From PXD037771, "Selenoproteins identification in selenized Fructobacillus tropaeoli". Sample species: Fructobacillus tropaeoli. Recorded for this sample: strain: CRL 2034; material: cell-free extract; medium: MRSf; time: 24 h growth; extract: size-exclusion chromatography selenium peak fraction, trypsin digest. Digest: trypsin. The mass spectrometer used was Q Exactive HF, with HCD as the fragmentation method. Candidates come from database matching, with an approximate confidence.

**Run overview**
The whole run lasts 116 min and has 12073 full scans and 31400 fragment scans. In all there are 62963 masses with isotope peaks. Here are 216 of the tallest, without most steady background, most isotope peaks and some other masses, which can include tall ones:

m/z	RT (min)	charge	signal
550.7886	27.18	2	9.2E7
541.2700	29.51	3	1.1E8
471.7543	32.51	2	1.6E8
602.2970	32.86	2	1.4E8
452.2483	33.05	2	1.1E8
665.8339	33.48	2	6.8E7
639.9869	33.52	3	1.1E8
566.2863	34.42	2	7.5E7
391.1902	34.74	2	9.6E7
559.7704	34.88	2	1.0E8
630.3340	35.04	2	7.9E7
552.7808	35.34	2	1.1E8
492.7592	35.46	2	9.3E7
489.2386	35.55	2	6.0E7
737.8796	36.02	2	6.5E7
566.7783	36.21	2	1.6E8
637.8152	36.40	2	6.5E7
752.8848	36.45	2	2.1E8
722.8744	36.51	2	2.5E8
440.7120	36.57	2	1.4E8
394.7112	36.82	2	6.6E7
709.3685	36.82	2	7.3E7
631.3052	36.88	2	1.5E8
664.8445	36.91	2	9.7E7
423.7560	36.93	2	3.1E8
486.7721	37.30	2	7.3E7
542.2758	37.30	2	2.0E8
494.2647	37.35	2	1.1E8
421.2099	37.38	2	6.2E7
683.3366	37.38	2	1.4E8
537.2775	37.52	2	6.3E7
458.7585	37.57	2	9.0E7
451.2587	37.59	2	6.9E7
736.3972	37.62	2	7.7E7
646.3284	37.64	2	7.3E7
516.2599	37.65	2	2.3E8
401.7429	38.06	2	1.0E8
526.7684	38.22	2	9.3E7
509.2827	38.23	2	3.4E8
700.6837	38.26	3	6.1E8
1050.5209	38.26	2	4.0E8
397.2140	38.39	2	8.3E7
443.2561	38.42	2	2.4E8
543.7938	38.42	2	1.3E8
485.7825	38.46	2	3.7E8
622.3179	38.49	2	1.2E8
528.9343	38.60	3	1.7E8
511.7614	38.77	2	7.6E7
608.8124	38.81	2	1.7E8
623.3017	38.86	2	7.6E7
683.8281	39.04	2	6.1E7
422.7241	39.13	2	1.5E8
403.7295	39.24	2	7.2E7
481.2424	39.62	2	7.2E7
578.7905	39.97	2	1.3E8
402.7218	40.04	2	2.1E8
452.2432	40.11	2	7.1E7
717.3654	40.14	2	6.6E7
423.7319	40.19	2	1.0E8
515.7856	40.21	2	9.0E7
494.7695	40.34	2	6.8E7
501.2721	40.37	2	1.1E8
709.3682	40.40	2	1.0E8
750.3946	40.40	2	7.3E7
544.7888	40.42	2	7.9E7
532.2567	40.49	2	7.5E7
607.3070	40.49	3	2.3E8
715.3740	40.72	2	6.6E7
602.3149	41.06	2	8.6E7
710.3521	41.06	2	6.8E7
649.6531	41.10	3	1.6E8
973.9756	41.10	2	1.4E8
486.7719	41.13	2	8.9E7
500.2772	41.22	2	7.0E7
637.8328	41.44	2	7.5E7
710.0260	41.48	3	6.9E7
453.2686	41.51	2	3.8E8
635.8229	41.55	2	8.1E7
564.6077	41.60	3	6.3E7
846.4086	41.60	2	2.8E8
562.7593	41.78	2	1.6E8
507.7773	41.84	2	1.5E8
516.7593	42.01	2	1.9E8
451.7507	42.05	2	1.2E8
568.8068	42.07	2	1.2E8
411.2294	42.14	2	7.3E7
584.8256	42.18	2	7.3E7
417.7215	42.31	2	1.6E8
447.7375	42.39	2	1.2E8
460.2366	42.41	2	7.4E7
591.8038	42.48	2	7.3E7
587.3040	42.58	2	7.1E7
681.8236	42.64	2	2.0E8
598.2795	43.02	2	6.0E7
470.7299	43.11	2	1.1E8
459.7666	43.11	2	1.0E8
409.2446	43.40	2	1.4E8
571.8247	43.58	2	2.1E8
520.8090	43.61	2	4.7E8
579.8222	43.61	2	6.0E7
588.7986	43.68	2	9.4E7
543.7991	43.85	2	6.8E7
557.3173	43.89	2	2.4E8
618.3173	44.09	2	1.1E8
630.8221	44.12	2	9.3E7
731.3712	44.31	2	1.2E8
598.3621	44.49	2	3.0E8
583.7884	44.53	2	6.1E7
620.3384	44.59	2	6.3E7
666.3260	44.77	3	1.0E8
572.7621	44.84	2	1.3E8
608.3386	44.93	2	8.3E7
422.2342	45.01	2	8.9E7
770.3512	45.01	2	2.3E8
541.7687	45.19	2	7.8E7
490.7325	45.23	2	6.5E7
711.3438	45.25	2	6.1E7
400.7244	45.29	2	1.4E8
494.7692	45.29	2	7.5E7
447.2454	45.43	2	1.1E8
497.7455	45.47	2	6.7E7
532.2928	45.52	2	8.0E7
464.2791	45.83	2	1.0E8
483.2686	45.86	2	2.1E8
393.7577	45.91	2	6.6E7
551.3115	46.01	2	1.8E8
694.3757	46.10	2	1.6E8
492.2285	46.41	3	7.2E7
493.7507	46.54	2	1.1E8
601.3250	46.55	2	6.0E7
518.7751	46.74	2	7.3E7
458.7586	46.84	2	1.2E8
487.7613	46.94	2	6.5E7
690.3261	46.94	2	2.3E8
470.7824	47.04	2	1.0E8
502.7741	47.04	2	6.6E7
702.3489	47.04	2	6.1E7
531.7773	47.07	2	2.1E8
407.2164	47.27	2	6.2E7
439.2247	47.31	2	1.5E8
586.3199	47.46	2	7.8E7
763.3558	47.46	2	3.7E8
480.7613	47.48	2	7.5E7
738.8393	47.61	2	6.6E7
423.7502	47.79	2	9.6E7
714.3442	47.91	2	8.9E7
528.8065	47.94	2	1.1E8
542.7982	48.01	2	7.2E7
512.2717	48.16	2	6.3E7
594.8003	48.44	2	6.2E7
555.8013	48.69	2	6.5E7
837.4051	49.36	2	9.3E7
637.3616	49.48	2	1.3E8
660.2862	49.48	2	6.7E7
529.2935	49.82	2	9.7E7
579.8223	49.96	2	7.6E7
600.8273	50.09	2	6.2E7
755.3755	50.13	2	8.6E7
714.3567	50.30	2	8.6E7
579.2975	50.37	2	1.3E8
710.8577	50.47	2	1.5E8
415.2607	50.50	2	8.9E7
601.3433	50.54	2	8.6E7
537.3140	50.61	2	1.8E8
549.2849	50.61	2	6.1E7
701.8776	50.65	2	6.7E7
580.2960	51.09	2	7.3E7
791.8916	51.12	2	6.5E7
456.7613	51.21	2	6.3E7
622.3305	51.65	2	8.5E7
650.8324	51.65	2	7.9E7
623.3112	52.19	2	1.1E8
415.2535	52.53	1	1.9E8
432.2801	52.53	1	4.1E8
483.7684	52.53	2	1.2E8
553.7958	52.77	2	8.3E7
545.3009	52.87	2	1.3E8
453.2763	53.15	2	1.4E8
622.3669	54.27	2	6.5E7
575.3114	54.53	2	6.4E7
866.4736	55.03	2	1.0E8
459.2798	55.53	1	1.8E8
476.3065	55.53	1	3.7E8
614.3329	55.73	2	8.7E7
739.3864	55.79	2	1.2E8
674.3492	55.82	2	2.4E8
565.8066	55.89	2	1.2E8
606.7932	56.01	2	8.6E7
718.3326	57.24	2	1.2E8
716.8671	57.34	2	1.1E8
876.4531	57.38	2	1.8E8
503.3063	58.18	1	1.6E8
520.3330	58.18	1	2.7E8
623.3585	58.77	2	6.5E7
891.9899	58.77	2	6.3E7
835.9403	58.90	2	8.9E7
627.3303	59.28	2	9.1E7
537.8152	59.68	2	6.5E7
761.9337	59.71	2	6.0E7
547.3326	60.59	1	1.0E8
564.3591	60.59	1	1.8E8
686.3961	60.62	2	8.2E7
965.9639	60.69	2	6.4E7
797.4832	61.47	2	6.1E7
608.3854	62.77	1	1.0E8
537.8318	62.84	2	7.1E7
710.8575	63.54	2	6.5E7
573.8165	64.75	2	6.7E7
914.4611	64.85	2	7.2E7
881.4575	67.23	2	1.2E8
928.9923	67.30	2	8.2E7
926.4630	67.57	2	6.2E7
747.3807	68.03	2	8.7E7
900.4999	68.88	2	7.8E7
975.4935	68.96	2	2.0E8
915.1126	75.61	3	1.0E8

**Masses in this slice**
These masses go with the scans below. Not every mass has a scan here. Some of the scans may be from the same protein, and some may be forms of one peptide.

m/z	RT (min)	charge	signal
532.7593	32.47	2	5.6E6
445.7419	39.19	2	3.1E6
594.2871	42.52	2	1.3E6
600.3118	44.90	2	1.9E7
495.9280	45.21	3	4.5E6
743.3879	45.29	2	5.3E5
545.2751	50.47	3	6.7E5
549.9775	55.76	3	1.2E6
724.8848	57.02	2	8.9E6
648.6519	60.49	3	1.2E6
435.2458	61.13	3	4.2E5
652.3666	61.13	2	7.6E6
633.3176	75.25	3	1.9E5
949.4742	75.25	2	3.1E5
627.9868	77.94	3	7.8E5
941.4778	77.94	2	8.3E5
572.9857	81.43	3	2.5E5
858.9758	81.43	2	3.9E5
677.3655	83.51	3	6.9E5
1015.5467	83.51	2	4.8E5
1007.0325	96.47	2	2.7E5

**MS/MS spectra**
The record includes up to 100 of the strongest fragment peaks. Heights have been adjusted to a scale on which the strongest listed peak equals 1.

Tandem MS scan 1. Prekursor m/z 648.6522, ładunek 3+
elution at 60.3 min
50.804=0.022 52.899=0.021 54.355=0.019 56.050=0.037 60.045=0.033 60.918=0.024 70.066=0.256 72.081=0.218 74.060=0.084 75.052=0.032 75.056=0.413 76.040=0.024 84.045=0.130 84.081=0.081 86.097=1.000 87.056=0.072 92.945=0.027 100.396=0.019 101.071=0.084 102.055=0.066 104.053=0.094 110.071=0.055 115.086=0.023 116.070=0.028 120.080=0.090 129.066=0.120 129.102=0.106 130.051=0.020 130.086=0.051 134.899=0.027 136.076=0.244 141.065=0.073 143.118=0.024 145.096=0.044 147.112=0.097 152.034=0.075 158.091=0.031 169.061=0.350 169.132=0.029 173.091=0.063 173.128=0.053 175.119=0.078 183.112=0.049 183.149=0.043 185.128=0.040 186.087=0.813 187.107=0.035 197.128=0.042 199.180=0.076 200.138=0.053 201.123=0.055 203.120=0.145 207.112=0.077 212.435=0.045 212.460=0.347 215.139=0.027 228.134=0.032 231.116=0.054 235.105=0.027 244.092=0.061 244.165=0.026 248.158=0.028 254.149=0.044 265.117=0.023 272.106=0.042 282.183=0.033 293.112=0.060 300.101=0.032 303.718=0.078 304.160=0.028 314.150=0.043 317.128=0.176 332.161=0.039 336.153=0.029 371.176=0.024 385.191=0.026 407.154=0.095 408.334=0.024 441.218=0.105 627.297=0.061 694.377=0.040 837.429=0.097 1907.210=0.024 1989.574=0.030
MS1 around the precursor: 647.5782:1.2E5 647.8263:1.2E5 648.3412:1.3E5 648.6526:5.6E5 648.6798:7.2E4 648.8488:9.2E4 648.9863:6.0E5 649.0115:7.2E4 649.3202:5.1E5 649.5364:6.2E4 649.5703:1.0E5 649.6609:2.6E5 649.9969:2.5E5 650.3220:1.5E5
Labelled peaks: y1 = 175.119 | y2 = 304.160 | y3 = 441.218 | y4 = 627.297 | y4^2 = 314.150 | y6 = 837.429 | b2 = 186.087 | b3 = 317.128 | b2-NH3 = 169.061 | b3-NH3 = 300.101 | a2 = 158.091 | int TA-CO = 145.096 | int TA = 173.091 | int VT-CO = 173.128 | int VT-H2O = 183.112 | int NI-CO = 200.138 | int VT = 201.123 | int MV-CO = 203.120 | int AY-CO = 207.112 | int NI = 228.134 | int MV = 231.116 | int AY = 235.105 | int EN = 244.092 | int YE-CO = 265.117 | int YE = 293.112 | int MVT = 332.161 | int TAY = 336.153 | int YEN = 407.154 | Imm-P = 70.066 | Imm-V = 72.081 | Imm-T = 74.060 | Imm-E-H2O = 84.045 | Imm-L/I = 86.097 | Imm-N = 87.056 | Imm-Q = 101.071 | Imm-E = 102.055 | Imm-M = 104.053 | Imm-H = 110.071 | Imm-Y = 136.076
Assignment: GQMVTAYENIPLWHER [very likely, 90%]
Protein: Adenylosuccinate lyase (R53137_KAKDMLNK_00058, A0ABN9YIQ0)

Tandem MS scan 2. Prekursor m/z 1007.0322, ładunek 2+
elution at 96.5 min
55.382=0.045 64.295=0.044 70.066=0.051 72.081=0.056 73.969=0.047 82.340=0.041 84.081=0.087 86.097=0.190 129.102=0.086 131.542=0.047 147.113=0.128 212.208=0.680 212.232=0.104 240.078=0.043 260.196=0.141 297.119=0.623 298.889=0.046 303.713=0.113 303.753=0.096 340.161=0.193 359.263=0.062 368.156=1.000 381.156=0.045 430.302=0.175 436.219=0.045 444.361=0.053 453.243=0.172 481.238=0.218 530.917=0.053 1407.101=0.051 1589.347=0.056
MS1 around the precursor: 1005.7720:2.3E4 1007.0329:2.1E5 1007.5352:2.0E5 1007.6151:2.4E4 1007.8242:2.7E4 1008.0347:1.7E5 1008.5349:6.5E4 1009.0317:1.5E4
Labelled peaks: y1 = 147.113 | y2 = 260.196 | y3 = 359.263 | y4 = 430.302 | b3 = 297.119 | b4 = 368.156 | b5 = 481.238 | y1-H2O = 129.102 | a4 = 340.161 | a5 = 453.243 | Imm-V = 72.081 | Imm-K-NH3 = 84.081 | Imm-L/I = 86.097
Assignment: [-17.0265]-QANAILEEDLENFIAVLK [very likely, 90%]
Protein: Adenylosuccinate lyase (R53137_KAKDMLNK_00058, A0ABN9YIQ0)

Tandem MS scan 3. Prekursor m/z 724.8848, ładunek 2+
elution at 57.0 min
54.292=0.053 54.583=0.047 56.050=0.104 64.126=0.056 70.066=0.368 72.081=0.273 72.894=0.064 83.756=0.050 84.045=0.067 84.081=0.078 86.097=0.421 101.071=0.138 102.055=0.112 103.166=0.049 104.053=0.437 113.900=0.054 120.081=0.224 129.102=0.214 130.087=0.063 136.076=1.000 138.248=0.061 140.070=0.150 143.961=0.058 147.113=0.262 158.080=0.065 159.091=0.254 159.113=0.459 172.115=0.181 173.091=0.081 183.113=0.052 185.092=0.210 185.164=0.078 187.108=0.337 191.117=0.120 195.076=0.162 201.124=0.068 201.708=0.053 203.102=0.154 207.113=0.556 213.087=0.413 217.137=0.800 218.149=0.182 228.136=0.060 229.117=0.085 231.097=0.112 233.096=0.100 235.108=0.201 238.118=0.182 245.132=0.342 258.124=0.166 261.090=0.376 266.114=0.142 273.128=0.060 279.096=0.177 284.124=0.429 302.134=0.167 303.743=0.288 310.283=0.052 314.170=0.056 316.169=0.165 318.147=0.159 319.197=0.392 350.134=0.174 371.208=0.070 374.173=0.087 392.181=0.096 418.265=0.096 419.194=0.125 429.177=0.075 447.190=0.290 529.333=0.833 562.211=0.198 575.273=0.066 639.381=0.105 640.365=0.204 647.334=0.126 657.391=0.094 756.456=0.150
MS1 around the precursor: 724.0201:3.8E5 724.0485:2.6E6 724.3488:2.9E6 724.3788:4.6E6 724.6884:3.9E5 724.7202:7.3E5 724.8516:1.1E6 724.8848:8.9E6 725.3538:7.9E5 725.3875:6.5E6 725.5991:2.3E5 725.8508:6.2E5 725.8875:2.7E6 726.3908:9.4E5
Labelled peaks: y1 = 147.113 | y2 = 218.149 | y3 = 319.197 | y5 = 529.333 | y6 = 657.391 | y7 = 756.456 | b2 = 231.097 | b3 = 302.134 | y1-H2O = 129.102 | y1-NH3 = 130.087 | y2-NH3 = 201.124 | y6-H2O = 639.381 | y6-NH3 = 640.365 | b2-H2O = 213.087 | b3-H2O = 284.124 | b4-H2O = 447.190 | b5-H2O = 562.211 | a1 = 102.055 | a2 = 203.102 | int TA = 173.091 | int AY-CO = 207.113 | int DL = 229.117 | int AY = 235.108 | int YD = 279.096 | int AYD = 350.134 | int YDL = 392.181 | Imm-P = 70.066 | Imm-V = 72.081 | Imm-E-H2O = 84.045 | Imm-K-NH3 = 84.081 | Imm-L/I = 86.097 | Imm-Q = 101.071 | Imm-Y = 136.076
Assignment: ETAYDLVQPLTAK [near certain, 99%]
Protein: Adenylosuccinate lyase (R53137_KAKDMLNK_00058, A0ABN9YIQ0)

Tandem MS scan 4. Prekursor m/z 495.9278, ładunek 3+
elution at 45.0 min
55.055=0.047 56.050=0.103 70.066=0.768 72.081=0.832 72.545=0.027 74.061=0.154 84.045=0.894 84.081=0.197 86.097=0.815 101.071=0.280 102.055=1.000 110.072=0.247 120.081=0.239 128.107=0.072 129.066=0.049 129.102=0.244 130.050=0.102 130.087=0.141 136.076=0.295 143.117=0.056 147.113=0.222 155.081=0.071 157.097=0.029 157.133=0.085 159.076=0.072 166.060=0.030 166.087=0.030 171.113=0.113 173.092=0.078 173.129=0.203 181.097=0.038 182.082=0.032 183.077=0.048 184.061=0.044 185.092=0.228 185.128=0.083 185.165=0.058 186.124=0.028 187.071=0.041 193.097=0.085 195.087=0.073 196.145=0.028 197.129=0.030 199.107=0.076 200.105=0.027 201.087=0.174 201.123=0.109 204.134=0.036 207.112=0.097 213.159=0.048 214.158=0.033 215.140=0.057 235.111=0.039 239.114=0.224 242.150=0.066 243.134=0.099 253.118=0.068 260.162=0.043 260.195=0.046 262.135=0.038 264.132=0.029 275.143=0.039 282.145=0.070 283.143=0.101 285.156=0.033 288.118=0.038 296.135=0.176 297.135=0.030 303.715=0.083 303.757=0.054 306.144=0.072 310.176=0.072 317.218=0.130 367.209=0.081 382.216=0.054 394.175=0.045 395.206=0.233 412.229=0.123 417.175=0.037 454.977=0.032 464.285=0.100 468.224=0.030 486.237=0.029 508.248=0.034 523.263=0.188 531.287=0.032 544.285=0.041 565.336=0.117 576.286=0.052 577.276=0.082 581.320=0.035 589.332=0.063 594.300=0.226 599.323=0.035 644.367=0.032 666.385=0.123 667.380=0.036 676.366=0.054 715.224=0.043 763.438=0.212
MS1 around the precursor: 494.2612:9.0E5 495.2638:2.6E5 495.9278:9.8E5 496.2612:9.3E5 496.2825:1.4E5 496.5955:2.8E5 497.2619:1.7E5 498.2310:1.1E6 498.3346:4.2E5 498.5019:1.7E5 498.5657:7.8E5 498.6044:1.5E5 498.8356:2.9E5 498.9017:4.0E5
Labelled peaks: y1 = 147.113 | y1^2 = 74.061 | y2 = 260.195 | y3 = 317.218 | y4 = 464.285 | y5 = 565.336 | y6 = 666.385 | y7 = 763.438 | y7^2 = 382.216 | b2 = 239.114 | b3 = 296.135 | b4 = 395.206 | b5 = 523.263 | b5^2 = 262.135 | b6 = 594.300 | y1-H2O = 129.102 | y1-NH3 = 130.087 | b6-H2O = 576.286 | b6-NH3 = 577.276 | a4 = 367.209 | int GL-CO = 143.117 | int GV = 157.097 | int GL = 171.113 | int AE-CO = 173.092 | int PT-H2O = 181.097 | int AE-H2O = 183.077 | int HG = 195.087 | int PT = 199.107 | int QA = 200.105 | int AE = 201.087 | int GVQ = 285.156 | int TFG = 306.144 | Imm-P = 70.066 | Imm-V = 72.081 | Imm-E-H2O = 84.045 | Imm-K-NH3 = 84.081 | Imm-L/I = 86.097 | Imm-Q = 101.071 | Imm-E = 102.055 | Imm-H = 110.072 | Imm-F = 120.081
Assignment: THGVQAEPTTFGLK [near certain, 99%]
Protein: Adenylosuccinate lyase (R53137_KAKDMLNK_00058, A0ABN9YIQ0)

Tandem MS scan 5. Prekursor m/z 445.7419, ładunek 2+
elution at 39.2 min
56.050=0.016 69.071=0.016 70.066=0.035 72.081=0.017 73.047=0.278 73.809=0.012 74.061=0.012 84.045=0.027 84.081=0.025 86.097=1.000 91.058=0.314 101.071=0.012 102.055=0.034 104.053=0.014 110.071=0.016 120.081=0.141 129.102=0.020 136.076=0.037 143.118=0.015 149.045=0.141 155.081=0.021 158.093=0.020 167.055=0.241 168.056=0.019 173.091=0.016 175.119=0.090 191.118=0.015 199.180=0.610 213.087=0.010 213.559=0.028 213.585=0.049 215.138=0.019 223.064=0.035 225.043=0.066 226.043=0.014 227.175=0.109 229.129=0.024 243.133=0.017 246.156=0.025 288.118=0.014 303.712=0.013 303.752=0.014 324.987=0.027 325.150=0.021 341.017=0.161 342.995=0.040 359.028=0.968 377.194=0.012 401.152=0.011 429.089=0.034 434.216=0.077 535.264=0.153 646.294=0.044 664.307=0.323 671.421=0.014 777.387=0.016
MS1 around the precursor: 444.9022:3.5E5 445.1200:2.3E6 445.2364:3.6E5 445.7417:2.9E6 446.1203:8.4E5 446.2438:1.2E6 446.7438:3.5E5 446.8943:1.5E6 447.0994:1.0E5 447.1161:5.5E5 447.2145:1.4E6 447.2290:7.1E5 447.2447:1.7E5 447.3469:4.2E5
Labelled peaks: y1 = 175.119 | y2 = 246.156 | y3 = 377.194 | y4 = 434.216 | y5 = 535.264 | y6 = 664.307 | y7 = 777.387 | b2 = 227.175 | y1-NH3 = 158.093 | y2-NH3 = 229.129 | y6-H2O = 646.294 | a2 = 199.180 | int IE-CO = 215.138 | int IE = 243.133 | int ETG = 288.118 | Imm-T = 74.061 | Imm-E-H2O = 84.045 | Imm-L/I = 86.097 | Imm-E = 102.055 | Imm-M = 104.053
Assignment: LIETGMAR [near certain, 99%]
Protein: Adenylosuccinate lyase (R53137_KAKDMLNK_00058, A0ABN9YIQ0)

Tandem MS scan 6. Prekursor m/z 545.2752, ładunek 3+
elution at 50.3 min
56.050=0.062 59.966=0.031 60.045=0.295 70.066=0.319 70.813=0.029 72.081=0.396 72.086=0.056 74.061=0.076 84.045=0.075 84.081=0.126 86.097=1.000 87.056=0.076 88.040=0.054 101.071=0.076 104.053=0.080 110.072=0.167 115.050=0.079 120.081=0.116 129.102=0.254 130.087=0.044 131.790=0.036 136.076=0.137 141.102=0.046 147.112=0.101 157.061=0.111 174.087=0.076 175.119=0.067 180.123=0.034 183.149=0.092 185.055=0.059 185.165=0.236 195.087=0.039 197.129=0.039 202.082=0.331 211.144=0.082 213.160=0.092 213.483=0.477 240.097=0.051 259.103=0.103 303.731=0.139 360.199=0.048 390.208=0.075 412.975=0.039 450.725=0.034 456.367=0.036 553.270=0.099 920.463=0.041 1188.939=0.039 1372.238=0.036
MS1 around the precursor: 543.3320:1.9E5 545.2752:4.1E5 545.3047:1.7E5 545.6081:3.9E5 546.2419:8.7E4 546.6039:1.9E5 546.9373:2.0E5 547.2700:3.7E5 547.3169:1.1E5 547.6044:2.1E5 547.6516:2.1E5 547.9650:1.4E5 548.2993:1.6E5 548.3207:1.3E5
Labelled peaks: y1 = 175.119 | y3 = 390.208 | y4 = 553.270 | b2 = 202.082 | b2-NH3 = 185.055 | a1 = 60.045 | a2 = 174.087 | Imm-T = 74.061 | Imm-Q-NH3 = 84.045 | Imm-L/I = 86.097 | Imm-N = 87.056 | Imm-Q = 101.071 | Imm-M = 104.053 | Imm-H = 110.072 | Imm-Y = 136.076
Assignment: SNMNLTHGLIYSQR [very likely, 90%]
Protein: Adenylosuccinate lyase (R53137_KAKDMLNK_00058, A0ABN9YIQ0)

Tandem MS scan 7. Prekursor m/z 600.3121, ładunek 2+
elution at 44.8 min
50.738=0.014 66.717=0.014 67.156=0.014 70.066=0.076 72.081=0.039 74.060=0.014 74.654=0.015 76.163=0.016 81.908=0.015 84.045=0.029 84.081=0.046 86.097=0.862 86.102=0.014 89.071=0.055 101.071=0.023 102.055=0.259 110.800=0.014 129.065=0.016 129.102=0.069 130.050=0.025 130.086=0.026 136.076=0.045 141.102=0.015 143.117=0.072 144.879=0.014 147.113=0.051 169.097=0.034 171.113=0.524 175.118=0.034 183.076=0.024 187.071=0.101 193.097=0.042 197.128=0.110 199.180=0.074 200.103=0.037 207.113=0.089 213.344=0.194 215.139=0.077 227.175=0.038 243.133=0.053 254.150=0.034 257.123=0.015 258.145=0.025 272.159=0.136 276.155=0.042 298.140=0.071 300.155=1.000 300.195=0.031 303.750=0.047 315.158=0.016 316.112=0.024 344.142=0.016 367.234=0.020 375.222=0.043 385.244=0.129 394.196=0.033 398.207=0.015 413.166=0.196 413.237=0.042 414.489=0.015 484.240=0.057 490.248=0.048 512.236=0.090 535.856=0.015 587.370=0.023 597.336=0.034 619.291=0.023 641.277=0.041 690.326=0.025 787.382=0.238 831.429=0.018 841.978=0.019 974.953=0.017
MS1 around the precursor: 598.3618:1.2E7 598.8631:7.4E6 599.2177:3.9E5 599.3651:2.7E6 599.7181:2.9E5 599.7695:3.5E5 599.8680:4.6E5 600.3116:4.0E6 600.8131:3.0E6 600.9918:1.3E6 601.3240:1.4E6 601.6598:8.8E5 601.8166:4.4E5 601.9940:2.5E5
Labelled peaks: y1 = 147.113 | y2 = 276.155 | y3 = 375.222 | y4 = 490.248 | y5 = 619.291 | y6 = 690.326 | y7 = 787.382 | y7^2 = 394.196 | b2 = 171.113 | b3 = 300.155 | b4 = 413.237 | y1-H2O = 129.102 | y1-NH3 = 130.086 | y2-H2O = 258.145 | a2 = 143.117 | a3 = 272.159 | a4 = 385.244 | int PA-CO = 141.102 | int PA = 169.097 | int GE = 187.071 | int EI-CO = 215.139 | int EI = 243.133 | int PAE = 298.140 | int AED = 316.112 | int EDV = 344.142 | int PAED = 413.166 | int PAEDV = 512.236 | int PAEDVE = 641.277 | Imm-P = 70.066 | Imm-V = 72.081 | Imm-E-H2O = 84.045 | Imm-K-NH3 = 84.081 | Imm-L/I = 86.097 | Imm-E = 102.055
Assignment: LGEIPAEDVEK [near certain, 99%]
Protein: Adenylosuccinate lyase (R53137_KAKDMLNK_00058, A0ABN9YIQ0)

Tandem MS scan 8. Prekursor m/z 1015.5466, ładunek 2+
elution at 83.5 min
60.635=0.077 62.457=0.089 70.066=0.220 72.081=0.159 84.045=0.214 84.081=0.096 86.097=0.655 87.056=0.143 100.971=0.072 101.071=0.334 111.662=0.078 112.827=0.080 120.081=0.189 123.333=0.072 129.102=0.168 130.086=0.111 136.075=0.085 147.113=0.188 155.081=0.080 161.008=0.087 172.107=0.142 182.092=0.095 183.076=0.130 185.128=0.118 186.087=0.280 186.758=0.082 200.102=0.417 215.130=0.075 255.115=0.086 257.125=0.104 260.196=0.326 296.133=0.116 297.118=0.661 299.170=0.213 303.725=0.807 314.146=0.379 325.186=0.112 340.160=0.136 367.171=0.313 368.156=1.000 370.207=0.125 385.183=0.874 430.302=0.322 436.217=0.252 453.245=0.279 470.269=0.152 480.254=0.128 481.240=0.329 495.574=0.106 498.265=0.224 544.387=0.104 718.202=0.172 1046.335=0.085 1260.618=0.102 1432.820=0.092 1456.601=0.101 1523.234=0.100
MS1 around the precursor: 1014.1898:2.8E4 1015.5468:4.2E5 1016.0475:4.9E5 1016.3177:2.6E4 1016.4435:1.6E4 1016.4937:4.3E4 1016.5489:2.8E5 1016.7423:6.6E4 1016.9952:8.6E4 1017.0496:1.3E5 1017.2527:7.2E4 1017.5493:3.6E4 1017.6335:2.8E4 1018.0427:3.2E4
Compared with scan 2, this peptide measures about 17.03 Da heavier. The peaks in common include scan 2's y1, y2 and y4. Shifted by that mass: that scan's b3 to 314.146, b4 to 385.183, b5 to 498.265.
Labelled peaks: y1 = 147.113 | y2 = 260.196 | y4 = 430.302 | b2 = 200.102 | b3 = 314.146 | b4 = 385.183 | b5 = 498.265 | y1-H2O = 129.102 | y1-NH3 = 130.086 | b2-H2O = 182.092 | b2-NH3 = 183.076 | b3-H2O = 296.133 | b3-NH3 = 297.118 | b4-H2O = 367.171 | b4-NH3 = 368.156 | b5-H2O = 480.254 | b5-NH3 = 481.240 | a1 = 101.071 | a2 = 172.107 | a5 = 470.269 | int AI = 185.128 | int AN = 186.087 | int ANA = 257.125 | int NAI = 299.170 | int ANAI = 370.207 | Imm-V = 72.081 | Imm-E-H2O = 84.045 | Imm-K-NH3 = 84.081 | Imm-L/I = 86.097 | Imm-N = 87.056 | Imm-F = 120.081
Assignment: QANAILEEDLENFIAVLK [very likely, 90%]
Protein: Adenylosuccinate lyase (R53137_KAKDMLNK_00058, A0ABN9YIQ0)

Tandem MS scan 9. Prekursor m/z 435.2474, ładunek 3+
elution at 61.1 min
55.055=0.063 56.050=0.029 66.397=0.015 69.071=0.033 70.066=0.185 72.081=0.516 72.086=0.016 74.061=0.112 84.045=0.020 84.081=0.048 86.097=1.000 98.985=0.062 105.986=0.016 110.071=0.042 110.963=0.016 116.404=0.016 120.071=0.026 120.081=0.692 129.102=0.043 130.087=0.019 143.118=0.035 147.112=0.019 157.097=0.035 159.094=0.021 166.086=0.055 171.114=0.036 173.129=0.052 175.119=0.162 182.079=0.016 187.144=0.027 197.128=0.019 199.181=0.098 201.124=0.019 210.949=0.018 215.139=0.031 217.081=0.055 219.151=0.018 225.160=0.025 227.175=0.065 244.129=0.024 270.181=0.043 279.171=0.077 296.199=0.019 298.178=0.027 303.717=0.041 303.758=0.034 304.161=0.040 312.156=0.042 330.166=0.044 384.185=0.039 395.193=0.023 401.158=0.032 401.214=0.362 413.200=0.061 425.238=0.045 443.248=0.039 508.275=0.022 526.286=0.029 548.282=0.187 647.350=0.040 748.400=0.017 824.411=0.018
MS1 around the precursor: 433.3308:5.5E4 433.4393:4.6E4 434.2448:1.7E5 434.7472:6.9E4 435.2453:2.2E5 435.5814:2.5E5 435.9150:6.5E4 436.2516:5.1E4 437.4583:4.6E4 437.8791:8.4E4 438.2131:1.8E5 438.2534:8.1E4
Labelled peaks: y1 = 175.119 | y2 = 304.161 | y3 = 401.214 | y4 = 548.282 | y5 = 647.350 | y6 = 748.400 | b2 = 227.175 | b4 = 443.248 | y3-NH3 = 384.185 | b4-H2O = 425.238 | a2 = 199.181 | int TV-CO = 173.129 | int TL-CO = 187.144 | int TL-H2O = 197.128 | int TV = 201.124 | int TL = 215.139 | int DT = 217.081 | int IDT-H2O = 312.156 | int IDT = 330.166 | Imm-P = 70.066 | Imm-V = 72.081 | Imm-T = 74.061 | Imm-E-H2O = 84.045 | Imm-L/I = 86.097 | Imm-F = 120.081
Assignment: IIDTLTVFPER [near certain, 99%]
Protein: Adenylosuccinate lyase (R53137_KAKDMLNK_00058, A0ABN9YIQ0)

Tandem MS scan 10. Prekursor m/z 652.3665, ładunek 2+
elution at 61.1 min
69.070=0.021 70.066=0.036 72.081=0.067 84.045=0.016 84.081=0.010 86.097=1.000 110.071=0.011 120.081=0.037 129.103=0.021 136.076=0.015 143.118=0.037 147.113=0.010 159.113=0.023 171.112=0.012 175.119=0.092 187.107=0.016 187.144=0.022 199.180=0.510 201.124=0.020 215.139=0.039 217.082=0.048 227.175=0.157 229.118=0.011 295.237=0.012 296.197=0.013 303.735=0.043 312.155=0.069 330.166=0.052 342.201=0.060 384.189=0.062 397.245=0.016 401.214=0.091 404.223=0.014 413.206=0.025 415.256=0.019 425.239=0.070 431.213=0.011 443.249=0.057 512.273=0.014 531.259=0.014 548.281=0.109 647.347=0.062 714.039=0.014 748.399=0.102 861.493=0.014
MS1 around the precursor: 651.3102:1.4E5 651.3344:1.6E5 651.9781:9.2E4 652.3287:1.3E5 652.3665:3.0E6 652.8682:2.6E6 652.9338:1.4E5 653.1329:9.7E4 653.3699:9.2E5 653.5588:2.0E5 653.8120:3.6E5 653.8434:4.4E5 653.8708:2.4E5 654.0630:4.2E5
Same neutral mass as scan 9, in a different charge state and at about the same time. Shared peaks include scan 9's b2, b4, y1, y3, y4, y5 and y6.
Labelled peaks: y1 = 175.119 | y3 = 401.214 | y4 = 548.281 | y5 = 647.347 | y6 = 748.399 | b2 = 227.175 | b3 = 342.201 | b4 = 443.249 | y3-NH3 = 384.189 | y4-NH3 = 531.259 | b4-H2O = 425.239 | a2 = 199.180 | a4 = 415.256 | int TL-CO = 187.144 | int TV = 201.124 | int TL = 215.139 | int DT = 217.082 | int ID = 229.118 | int IDT-H2O = 312.155 | int IDT = 330.166 | int DTLT = 431.213 | Imm-P = 70.066 | Imm-V = 72.081 | Imm-E-H2O = 84.045 | Imm-L/I = 86.097 | Imm-F = 120.081
Assignment: IIDTLTVFPER [near certain, 99%]
Protein: Adenylosuccinate lyase (R53137_KAKDMLNK_00058, A0ABN9YIQ0)

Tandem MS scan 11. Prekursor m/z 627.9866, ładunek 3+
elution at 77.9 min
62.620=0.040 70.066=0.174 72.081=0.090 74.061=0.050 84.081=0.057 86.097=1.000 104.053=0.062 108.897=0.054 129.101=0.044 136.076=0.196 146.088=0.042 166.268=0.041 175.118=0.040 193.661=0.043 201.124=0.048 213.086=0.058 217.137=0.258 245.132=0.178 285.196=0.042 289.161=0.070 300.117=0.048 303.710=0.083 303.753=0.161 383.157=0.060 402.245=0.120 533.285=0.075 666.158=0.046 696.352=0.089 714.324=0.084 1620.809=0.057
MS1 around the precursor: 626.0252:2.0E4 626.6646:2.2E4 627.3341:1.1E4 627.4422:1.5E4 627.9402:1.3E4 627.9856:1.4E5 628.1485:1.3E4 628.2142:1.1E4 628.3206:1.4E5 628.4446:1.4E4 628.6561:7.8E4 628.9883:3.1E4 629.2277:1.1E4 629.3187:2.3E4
Labelled peaks: y1 = 175.118 | y2 = 289.161 | y3 = 402.245 | y4 = 533.285 | y5 = 696.352 | b2 = 245.132 | a2 = 217.137 | int SL = 201.124 | int PD = 213.086 | int PDS = 300.117 | Imm-P = 70.066 | Imm-T = 74.061 | Imm-L/I = 86.097 | Imm-M = 104.053 | Imm-Y = 136.076
Assignment: MILPDSTSLLDYMLNR [very likely, 90%]
Protein: Adenylosuccinate lyase (R53137_KAKDMLNK_00058, A0ABN9YIQ0)

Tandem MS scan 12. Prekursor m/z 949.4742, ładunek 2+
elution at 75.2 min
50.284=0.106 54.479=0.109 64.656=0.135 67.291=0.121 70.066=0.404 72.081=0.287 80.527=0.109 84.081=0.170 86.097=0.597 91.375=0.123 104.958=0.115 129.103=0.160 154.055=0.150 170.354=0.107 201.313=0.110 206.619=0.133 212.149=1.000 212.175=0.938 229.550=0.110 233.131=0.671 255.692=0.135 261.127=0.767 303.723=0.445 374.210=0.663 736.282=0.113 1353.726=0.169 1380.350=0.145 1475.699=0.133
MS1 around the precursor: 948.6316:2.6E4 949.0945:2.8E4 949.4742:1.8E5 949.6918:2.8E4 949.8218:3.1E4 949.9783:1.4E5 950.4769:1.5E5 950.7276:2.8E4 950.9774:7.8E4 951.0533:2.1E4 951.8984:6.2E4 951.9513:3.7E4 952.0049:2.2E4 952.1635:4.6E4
Labelled peaks: b2 = 261.127 | b3 = 374.210 | a2 = 233.131 | Imm-P = 70.066 | Imm-L/I = 86.097
Assignment: M[+15.9949]ILPDSTSLLDYMLNR [toss-up, 60%]; else none of these [toss-up, 40%]
Protein: Adenylosuccinate lyase (R53137_KAKDMLNK_00058, A0ABN9YIQ0), if the peptide is right

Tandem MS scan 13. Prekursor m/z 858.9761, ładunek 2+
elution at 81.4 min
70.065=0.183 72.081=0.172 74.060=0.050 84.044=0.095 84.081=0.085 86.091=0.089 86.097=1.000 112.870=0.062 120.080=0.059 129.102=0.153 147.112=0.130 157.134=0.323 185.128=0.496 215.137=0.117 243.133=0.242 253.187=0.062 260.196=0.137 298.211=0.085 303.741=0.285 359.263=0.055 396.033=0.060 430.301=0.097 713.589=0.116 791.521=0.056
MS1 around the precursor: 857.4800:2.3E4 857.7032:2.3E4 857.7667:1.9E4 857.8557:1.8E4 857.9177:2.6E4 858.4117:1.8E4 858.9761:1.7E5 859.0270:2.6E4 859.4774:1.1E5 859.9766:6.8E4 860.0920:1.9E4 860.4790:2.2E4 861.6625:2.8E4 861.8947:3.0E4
Relative to scan 8, this peptide measures about 313.14 Da lighter. The peaks in common include scan 8's y1, y2 and y4. Shifted by that mass: scan 8's b5 to 185.128 (b2 here).
Labelled peaks: y1 = 147.112 | y2 = 260.196 | y3 = 359.263 | y4 = 430.301 | b2 = 185.128 | b3 = 298.211 | y1-H2O = 129.102 | a2 = 157.134 | int LE-CO = 215.137 | int LE = 243.133 | Imm-V = 72.081 | Imm-E-H2O = 84.044 | Imm-K-NH3 = 84.081 | Imm-L/I = 86.097 | Imm-F = 120.080
Assignment: AILEEDLENFIAVLK [very likely, 90%]
Protein: Adenylosuccinate lyase (R53137_KAKDMLNK_00058, A0ABN9YIQ0)

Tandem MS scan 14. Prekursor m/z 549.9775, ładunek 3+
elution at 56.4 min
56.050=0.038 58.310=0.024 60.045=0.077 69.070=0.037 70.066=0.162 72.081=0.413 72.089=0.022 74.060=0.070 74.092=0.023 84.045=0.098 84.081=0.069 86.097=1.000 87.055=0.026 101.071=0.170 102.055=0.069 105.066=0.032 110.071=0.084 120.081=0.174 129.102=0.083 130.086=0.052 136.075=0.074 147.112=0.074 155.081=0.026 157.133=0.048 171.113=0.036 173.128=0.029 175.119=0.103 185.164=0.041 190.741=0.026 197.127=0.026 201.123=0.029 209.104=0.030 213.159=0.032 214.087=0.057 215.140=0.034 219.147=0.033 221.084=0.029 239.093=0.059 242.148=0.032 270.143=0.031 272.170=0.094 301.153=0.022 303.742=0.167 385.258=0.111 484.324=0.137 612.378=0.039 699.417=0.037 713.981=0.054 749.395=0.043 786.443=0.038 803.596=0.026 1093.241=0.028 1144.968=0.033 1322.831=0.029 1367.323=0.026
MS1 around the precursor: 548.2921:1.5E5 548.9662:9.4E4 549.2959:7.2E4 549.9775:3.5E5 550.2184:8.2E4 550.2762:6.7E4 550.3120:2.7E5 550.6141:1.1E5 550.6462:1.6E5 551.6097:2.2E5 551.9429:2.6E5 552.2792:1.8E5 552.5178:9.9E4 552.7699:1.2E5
Labelled peaks: y1 = 175.119 | y2 = 272.170 | y3 = 385.258 | y4 = 484.324 | y5 = 612.378 | y6 = 699.417 | y7 = 786.443 | b2 = 171.113 | b7 = 749.395 | int IS-CO = 173.128 | int VL-CO = 185.164 | int IS = 201.123 | int HA = 209.104 | int VL = 213.159 | Imm-S = 60.045 | Imm-P = 70.066 | Imm-V = 72.081 | Imm-E-H2O = 84.045 | Imm-L/I = 86.097 | Imm-Q = 101.071 | Imm-E = 102.055 | Imm-H = 110.071
Assignment: LGLHAQEISSQVLPR [near certain, 99%]
Protein: Adenylosuccinate lyase (R53137_KAKDMLNK_00058, A0ABN9YIQ0)

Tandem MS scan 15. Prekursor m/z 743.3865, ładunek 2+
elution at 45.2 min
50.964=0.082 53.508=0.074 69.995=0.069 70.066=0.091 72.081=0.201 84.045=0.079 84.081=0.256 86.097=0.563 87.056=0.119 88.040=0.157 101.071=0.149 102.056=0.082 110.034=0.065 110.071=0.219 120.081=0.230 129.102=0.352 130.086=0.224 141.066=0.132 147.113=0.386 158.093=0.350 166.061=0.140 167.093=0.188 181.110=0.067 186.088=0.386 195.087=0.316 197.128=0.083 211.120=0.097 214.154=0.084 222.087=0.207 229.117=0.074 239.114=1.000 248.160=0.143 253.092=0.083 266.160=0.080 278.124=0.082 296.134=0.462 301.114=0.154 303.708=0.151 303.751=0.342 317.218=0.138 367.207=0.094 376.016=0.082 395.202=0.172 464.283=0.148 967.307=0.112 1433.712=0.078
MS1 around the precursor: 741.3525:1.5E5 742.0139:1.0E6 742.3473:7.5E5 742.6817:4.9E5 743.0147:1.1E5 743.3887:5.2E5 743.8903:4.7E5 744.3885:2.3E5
Same neutral mass as scan 4, at another charge and at about the same time. Shared peaks include that scan's b2, b3, b4, y1, y3 and y4.
Labelled peaks: y1 = 147.113 | y3 = 317.218 | y4 = 464.283 | b2 = 239.114 | b3 = 296.134 | b4 = 395.202 | y1-H2O = 129.102 | y1-NH3 = 130.086 | b3-H2O = 278.124 | a2 = 211.120 | a4 = 367.207 | int HG-CO = 167.093 | int HG = 195.087 | Imm-P = 70.066 | Imm-V = 72.081 | Imm-E-H2O = 84.045 | Imm-K-NH3 = 84.081 | Imm-L/I = 86.097 | Imm-Q = 101.071 | Imm-E = 102.056 | Imm-H = 110.071 | Imm-F = 120.081
Assignment: THGVQAEPTTFGLK [very likely, 90%]
Protein: Adenylosuccinate lyase (R53137_KAKDMLNK_00058, A0ABN9YIQ0)

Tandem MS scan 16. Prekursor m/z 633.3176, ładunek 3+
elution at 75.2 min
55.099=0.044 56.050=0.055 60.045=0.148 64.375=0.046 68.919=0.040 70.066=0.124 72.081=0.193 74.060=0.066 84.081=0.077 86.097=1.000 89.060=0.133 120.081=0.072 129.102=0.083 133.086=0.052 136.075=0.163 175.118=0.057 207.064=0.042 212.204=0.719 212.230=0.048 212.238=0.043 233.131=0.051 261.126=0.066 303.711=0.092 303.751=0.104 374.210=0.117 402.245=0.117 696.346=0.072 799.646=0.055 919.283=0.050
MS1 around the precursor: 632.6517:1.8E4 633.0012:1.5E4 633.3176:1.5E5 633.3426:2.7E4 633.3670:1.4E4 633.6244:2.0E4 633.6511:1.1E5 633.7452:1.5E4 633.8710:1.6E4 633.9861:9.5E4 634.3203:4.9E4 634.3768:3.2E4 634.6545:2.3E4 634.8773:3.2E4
Compared with scan 11, this peptide measures about 15.99 Da heavier. Recurring here: scan 11's y1, y3 and y5. Shifted by that mass: that scan's b2 to 261.126.
Labelled peaks: y1 = 175.118 | y3 = 402.245 | y5 = 696.346 | b2 = 261.126 | b3 = 374.210 | a2 = 233.131 | Imm-S = 60.045 | Imm-P = 70.066 | Imm-T = 74.060 | Imm-L/I = 86.097 | Imm-Y = 136.075
Assignment: M[+15.9949]ILPDSTSLLDYMLNR [very likely, 90%]
Protein: Adenylosuccinate lyase (R53137_KAKDMLNK_00058, A0ABN9YIQ0)

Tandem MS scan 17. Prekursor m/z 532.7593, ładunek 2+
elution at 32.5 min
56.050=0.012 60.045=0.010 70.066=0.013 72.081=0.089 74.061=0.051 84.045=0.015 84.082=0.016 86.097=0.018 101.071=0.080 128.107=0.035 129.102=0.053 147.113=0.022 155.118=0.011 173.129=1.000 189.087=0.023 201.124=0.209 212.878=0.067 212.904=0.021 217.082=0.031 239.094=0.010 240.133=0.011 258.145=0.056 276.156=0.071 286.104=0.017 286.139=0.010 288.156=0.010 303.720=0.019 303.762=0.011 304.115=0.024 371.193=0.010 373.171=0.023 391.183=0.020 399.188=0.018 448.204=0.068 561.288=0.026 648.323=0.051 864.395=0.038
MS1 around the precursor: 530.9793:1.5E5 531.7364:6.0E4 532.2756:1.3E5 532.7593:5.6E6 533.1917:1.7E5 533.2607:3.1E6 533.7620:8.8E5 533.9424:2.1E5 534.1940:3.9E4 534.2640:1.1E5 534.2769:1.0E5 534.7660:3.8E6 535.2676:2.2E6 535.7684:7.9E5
Labelled peaks: y1 = 147.113 | y2 = 276.156 | y3 = 391.183 | y4 = 448.204 | y5 = 561.288 | y6 = 648.323 | y8 = 864.395 | b2 = 201.124 | b3 = 288.156 | y1-H2O = 129.102 | y2-H2O = 258.145 | y3-H2O = 373.171 | b4-H2O = 399.188 | a1 = 74.061 | a2 = 173.129 | int SE-CO = 189.087 | int SE = 217.082 | int SES-H2O = 286.104 | int LGD = 286.139 | int SES = 304.115 | Imm-S = 60.045 | Imm-V = 72.081 | Imm-E-H2O = 84.045 | Imm-K-NH3 = 84.082 | Imm-L/I = 86.097
Assignment: TVSESLGDEK [near certain, 99%]
Protein: Adenylosuccinate lyase (R53137_KAKDMLNK_00058, A0ABN9YIQ0)

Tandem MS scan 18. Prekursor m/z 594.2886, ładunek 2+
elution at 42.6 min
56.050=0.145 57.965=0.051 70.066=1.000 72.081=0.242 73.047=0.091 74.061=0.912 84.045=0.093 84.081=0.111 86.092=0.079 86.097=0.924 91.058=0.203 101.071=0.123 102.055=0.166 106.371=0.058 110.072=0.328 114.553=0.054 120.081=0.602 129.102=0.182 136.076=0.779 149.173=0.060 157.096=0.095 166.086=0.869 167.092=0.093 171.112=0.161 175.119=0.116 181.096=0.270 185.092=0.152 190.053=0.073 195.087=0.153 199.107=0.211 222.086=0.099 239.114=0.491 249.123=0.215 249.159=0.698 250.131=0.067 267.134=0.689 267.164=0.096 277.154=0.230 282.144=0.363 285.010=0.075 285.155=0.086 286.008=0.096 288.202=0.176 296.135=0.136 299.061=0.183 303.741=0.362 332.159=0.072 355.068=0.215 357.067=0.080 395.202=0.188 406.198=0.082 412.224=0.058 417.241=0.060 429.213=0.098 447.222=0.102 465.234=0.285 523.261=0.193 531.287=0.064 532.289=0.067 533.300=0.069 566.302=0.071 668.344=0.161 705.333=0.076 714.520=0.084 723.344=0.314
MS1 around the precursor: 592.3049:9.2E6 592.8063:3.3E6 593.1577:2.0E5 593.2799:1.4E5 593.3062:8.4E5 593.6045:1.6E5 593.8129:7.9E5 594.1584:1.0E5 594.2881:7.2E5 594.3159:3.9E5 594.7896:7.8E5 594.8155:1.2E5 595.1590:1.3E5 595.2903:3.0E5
Relative to scan 15, the neutral mass is about 298.20 Da lighter. Shared peaks include that scan's b2, b3 and b4. Moved by the same mass: scan 15's y4 to 166.086 (y1 here).
Labelled peaks: y1 = 166.086 | y2 = 267.134 | y4 = 465.234 | b2 = 239.114 | b3 = 296.135 | b4 = 395.202 | b5 = 523.261 | b7 = 723.344 | y2-H2O = 249.123 | y4-H2O = 447.222 | b7-H2O = 705.333 | a1 = 74.061 | int GV-CO = 129.102 | int GV = 157.096 | int HG-CO = 167.092 | int PT-CO = 171.112 | int PT-H2O = 181.096 | int HG = 195.087 | int PT = 199.107 | int GVQ = 285.155 | Imm-P = 70.066 | Imm-V = 72.081 | Imm-E-H2O = 84.045 | Imm-Q = 101.071 | Imm-E = 102.055 | Imm-H = 110.072 | Imm-F = 120.081
Assignment: THGVQAEPTTF [near certain, 99%]
Protein: Adenylosuccinate lyase (R53137_KAKDMLNK_00058, A0ABN9YIQ0)

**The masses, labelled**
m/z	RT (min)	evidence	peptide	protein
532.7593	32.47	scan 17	TVSESLGDEK	Adenylosuccinate lyase (A0ABN9YIQ0)
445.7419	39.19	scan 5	LIETGMAR	Adenylosuccinate lyase (A0ABN9YIQ0)
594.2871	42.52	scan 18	THGVQAEPTTF	Adenylosuccinate lyase (A0ABN9YIQ0)
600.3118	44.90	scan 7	LGEIPAEDVEK	Adenylosuccinate lyase (A0ABN9YIQ0)
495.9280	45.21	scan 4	THGVQAEPTTFGLK	Adenylosuccinate lyase (A0ABN9YIQ0)
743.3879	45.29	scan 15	THGVQAEPTTFGLK	Adenylosuccinate lyase (A0ABN9YIQ0)
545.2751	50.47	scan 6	SNMNLTHGLIYSQR	Adenylosuccinate lyase (A0ABN9YIQ0)
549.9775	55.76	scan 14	LGLHAQEISSQVLPR	Adenylosuccinate lyase (A0ABN9YIQ0)
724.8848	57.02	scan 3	ETAYDLVQPLTAK	Adenylosuccinate lyase (A0ABN9YIQ0)
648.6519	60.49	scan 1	GQMVTAYENIPLWHER	Adenylosuccinate lyase (A0ABN9YIQ0)
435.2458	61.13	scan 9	IIDTLTVFPER	Adenylosuccinate lyase (A0ABN9YIQ0)
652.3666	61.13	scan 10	IIDTLTVFPER	Adenylosuccinate lyase (A0ABN9YIQ0)
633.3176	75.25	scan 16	M[+15.9949]ILPDSTSLLDYMLNR	Adenylosuccinate lyase (A0ABN9YIQ0)
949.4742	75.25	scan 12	M[+15.9949]ILPDSTSLLDYMLNR (uncertain)	Adenylosuccinate lyase (A0ABN9YIQ0), if the peptide is right
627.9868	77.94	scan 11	MILPDSTSLLDYMLNR	Adenylosuccinate lyase (A0ABN9YIQ0)
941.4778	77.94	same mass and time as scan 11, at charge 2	MILPDSTSLLDYMLNR	Adenylosuccinate lyase (A0ABN9YIQ0)
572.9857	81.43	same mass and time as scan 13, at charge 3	AILEEDLENFIAVLK	Adenylosuccinate lyase (A0ABN9YIQ0)
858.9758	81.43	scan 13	AILEEDLENFIAVLK	Adenylosuccinate lyase (A0ABN9YIQ0)
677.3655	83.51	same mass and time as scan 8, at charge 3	QANAILEEDLENFIAVLK	Adenylosuccinate lyase (A0ABN9YIQ0)
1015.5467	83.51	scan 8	QANAILEEDLENFIAVLK	Adenylosuccinate lyase (A0ABN9YIQ0)
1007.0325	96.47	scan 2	[-17.0265]-QANAILEEDLENFIAVLK	Adenylosuccinate lyase (A0ABN9YIQ0)

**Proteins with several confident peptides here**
- Scans 1, 2, 3, 4, 5, 6, 7, 8, 9, 10, 11, 13, 14, 15, 16, 17 and 18: 13 peptides of Adenylosuccinate lyase (R53137_KAKDMLNK_00058, A0ABN9YIQ0). These scans cover residues 37-47, 76-85, 108-125, 140-153, 202-216, 286-301, 311-326, 330-340, 343-356 and 361-381 of its 432 residues. Scan 12 may belong here too.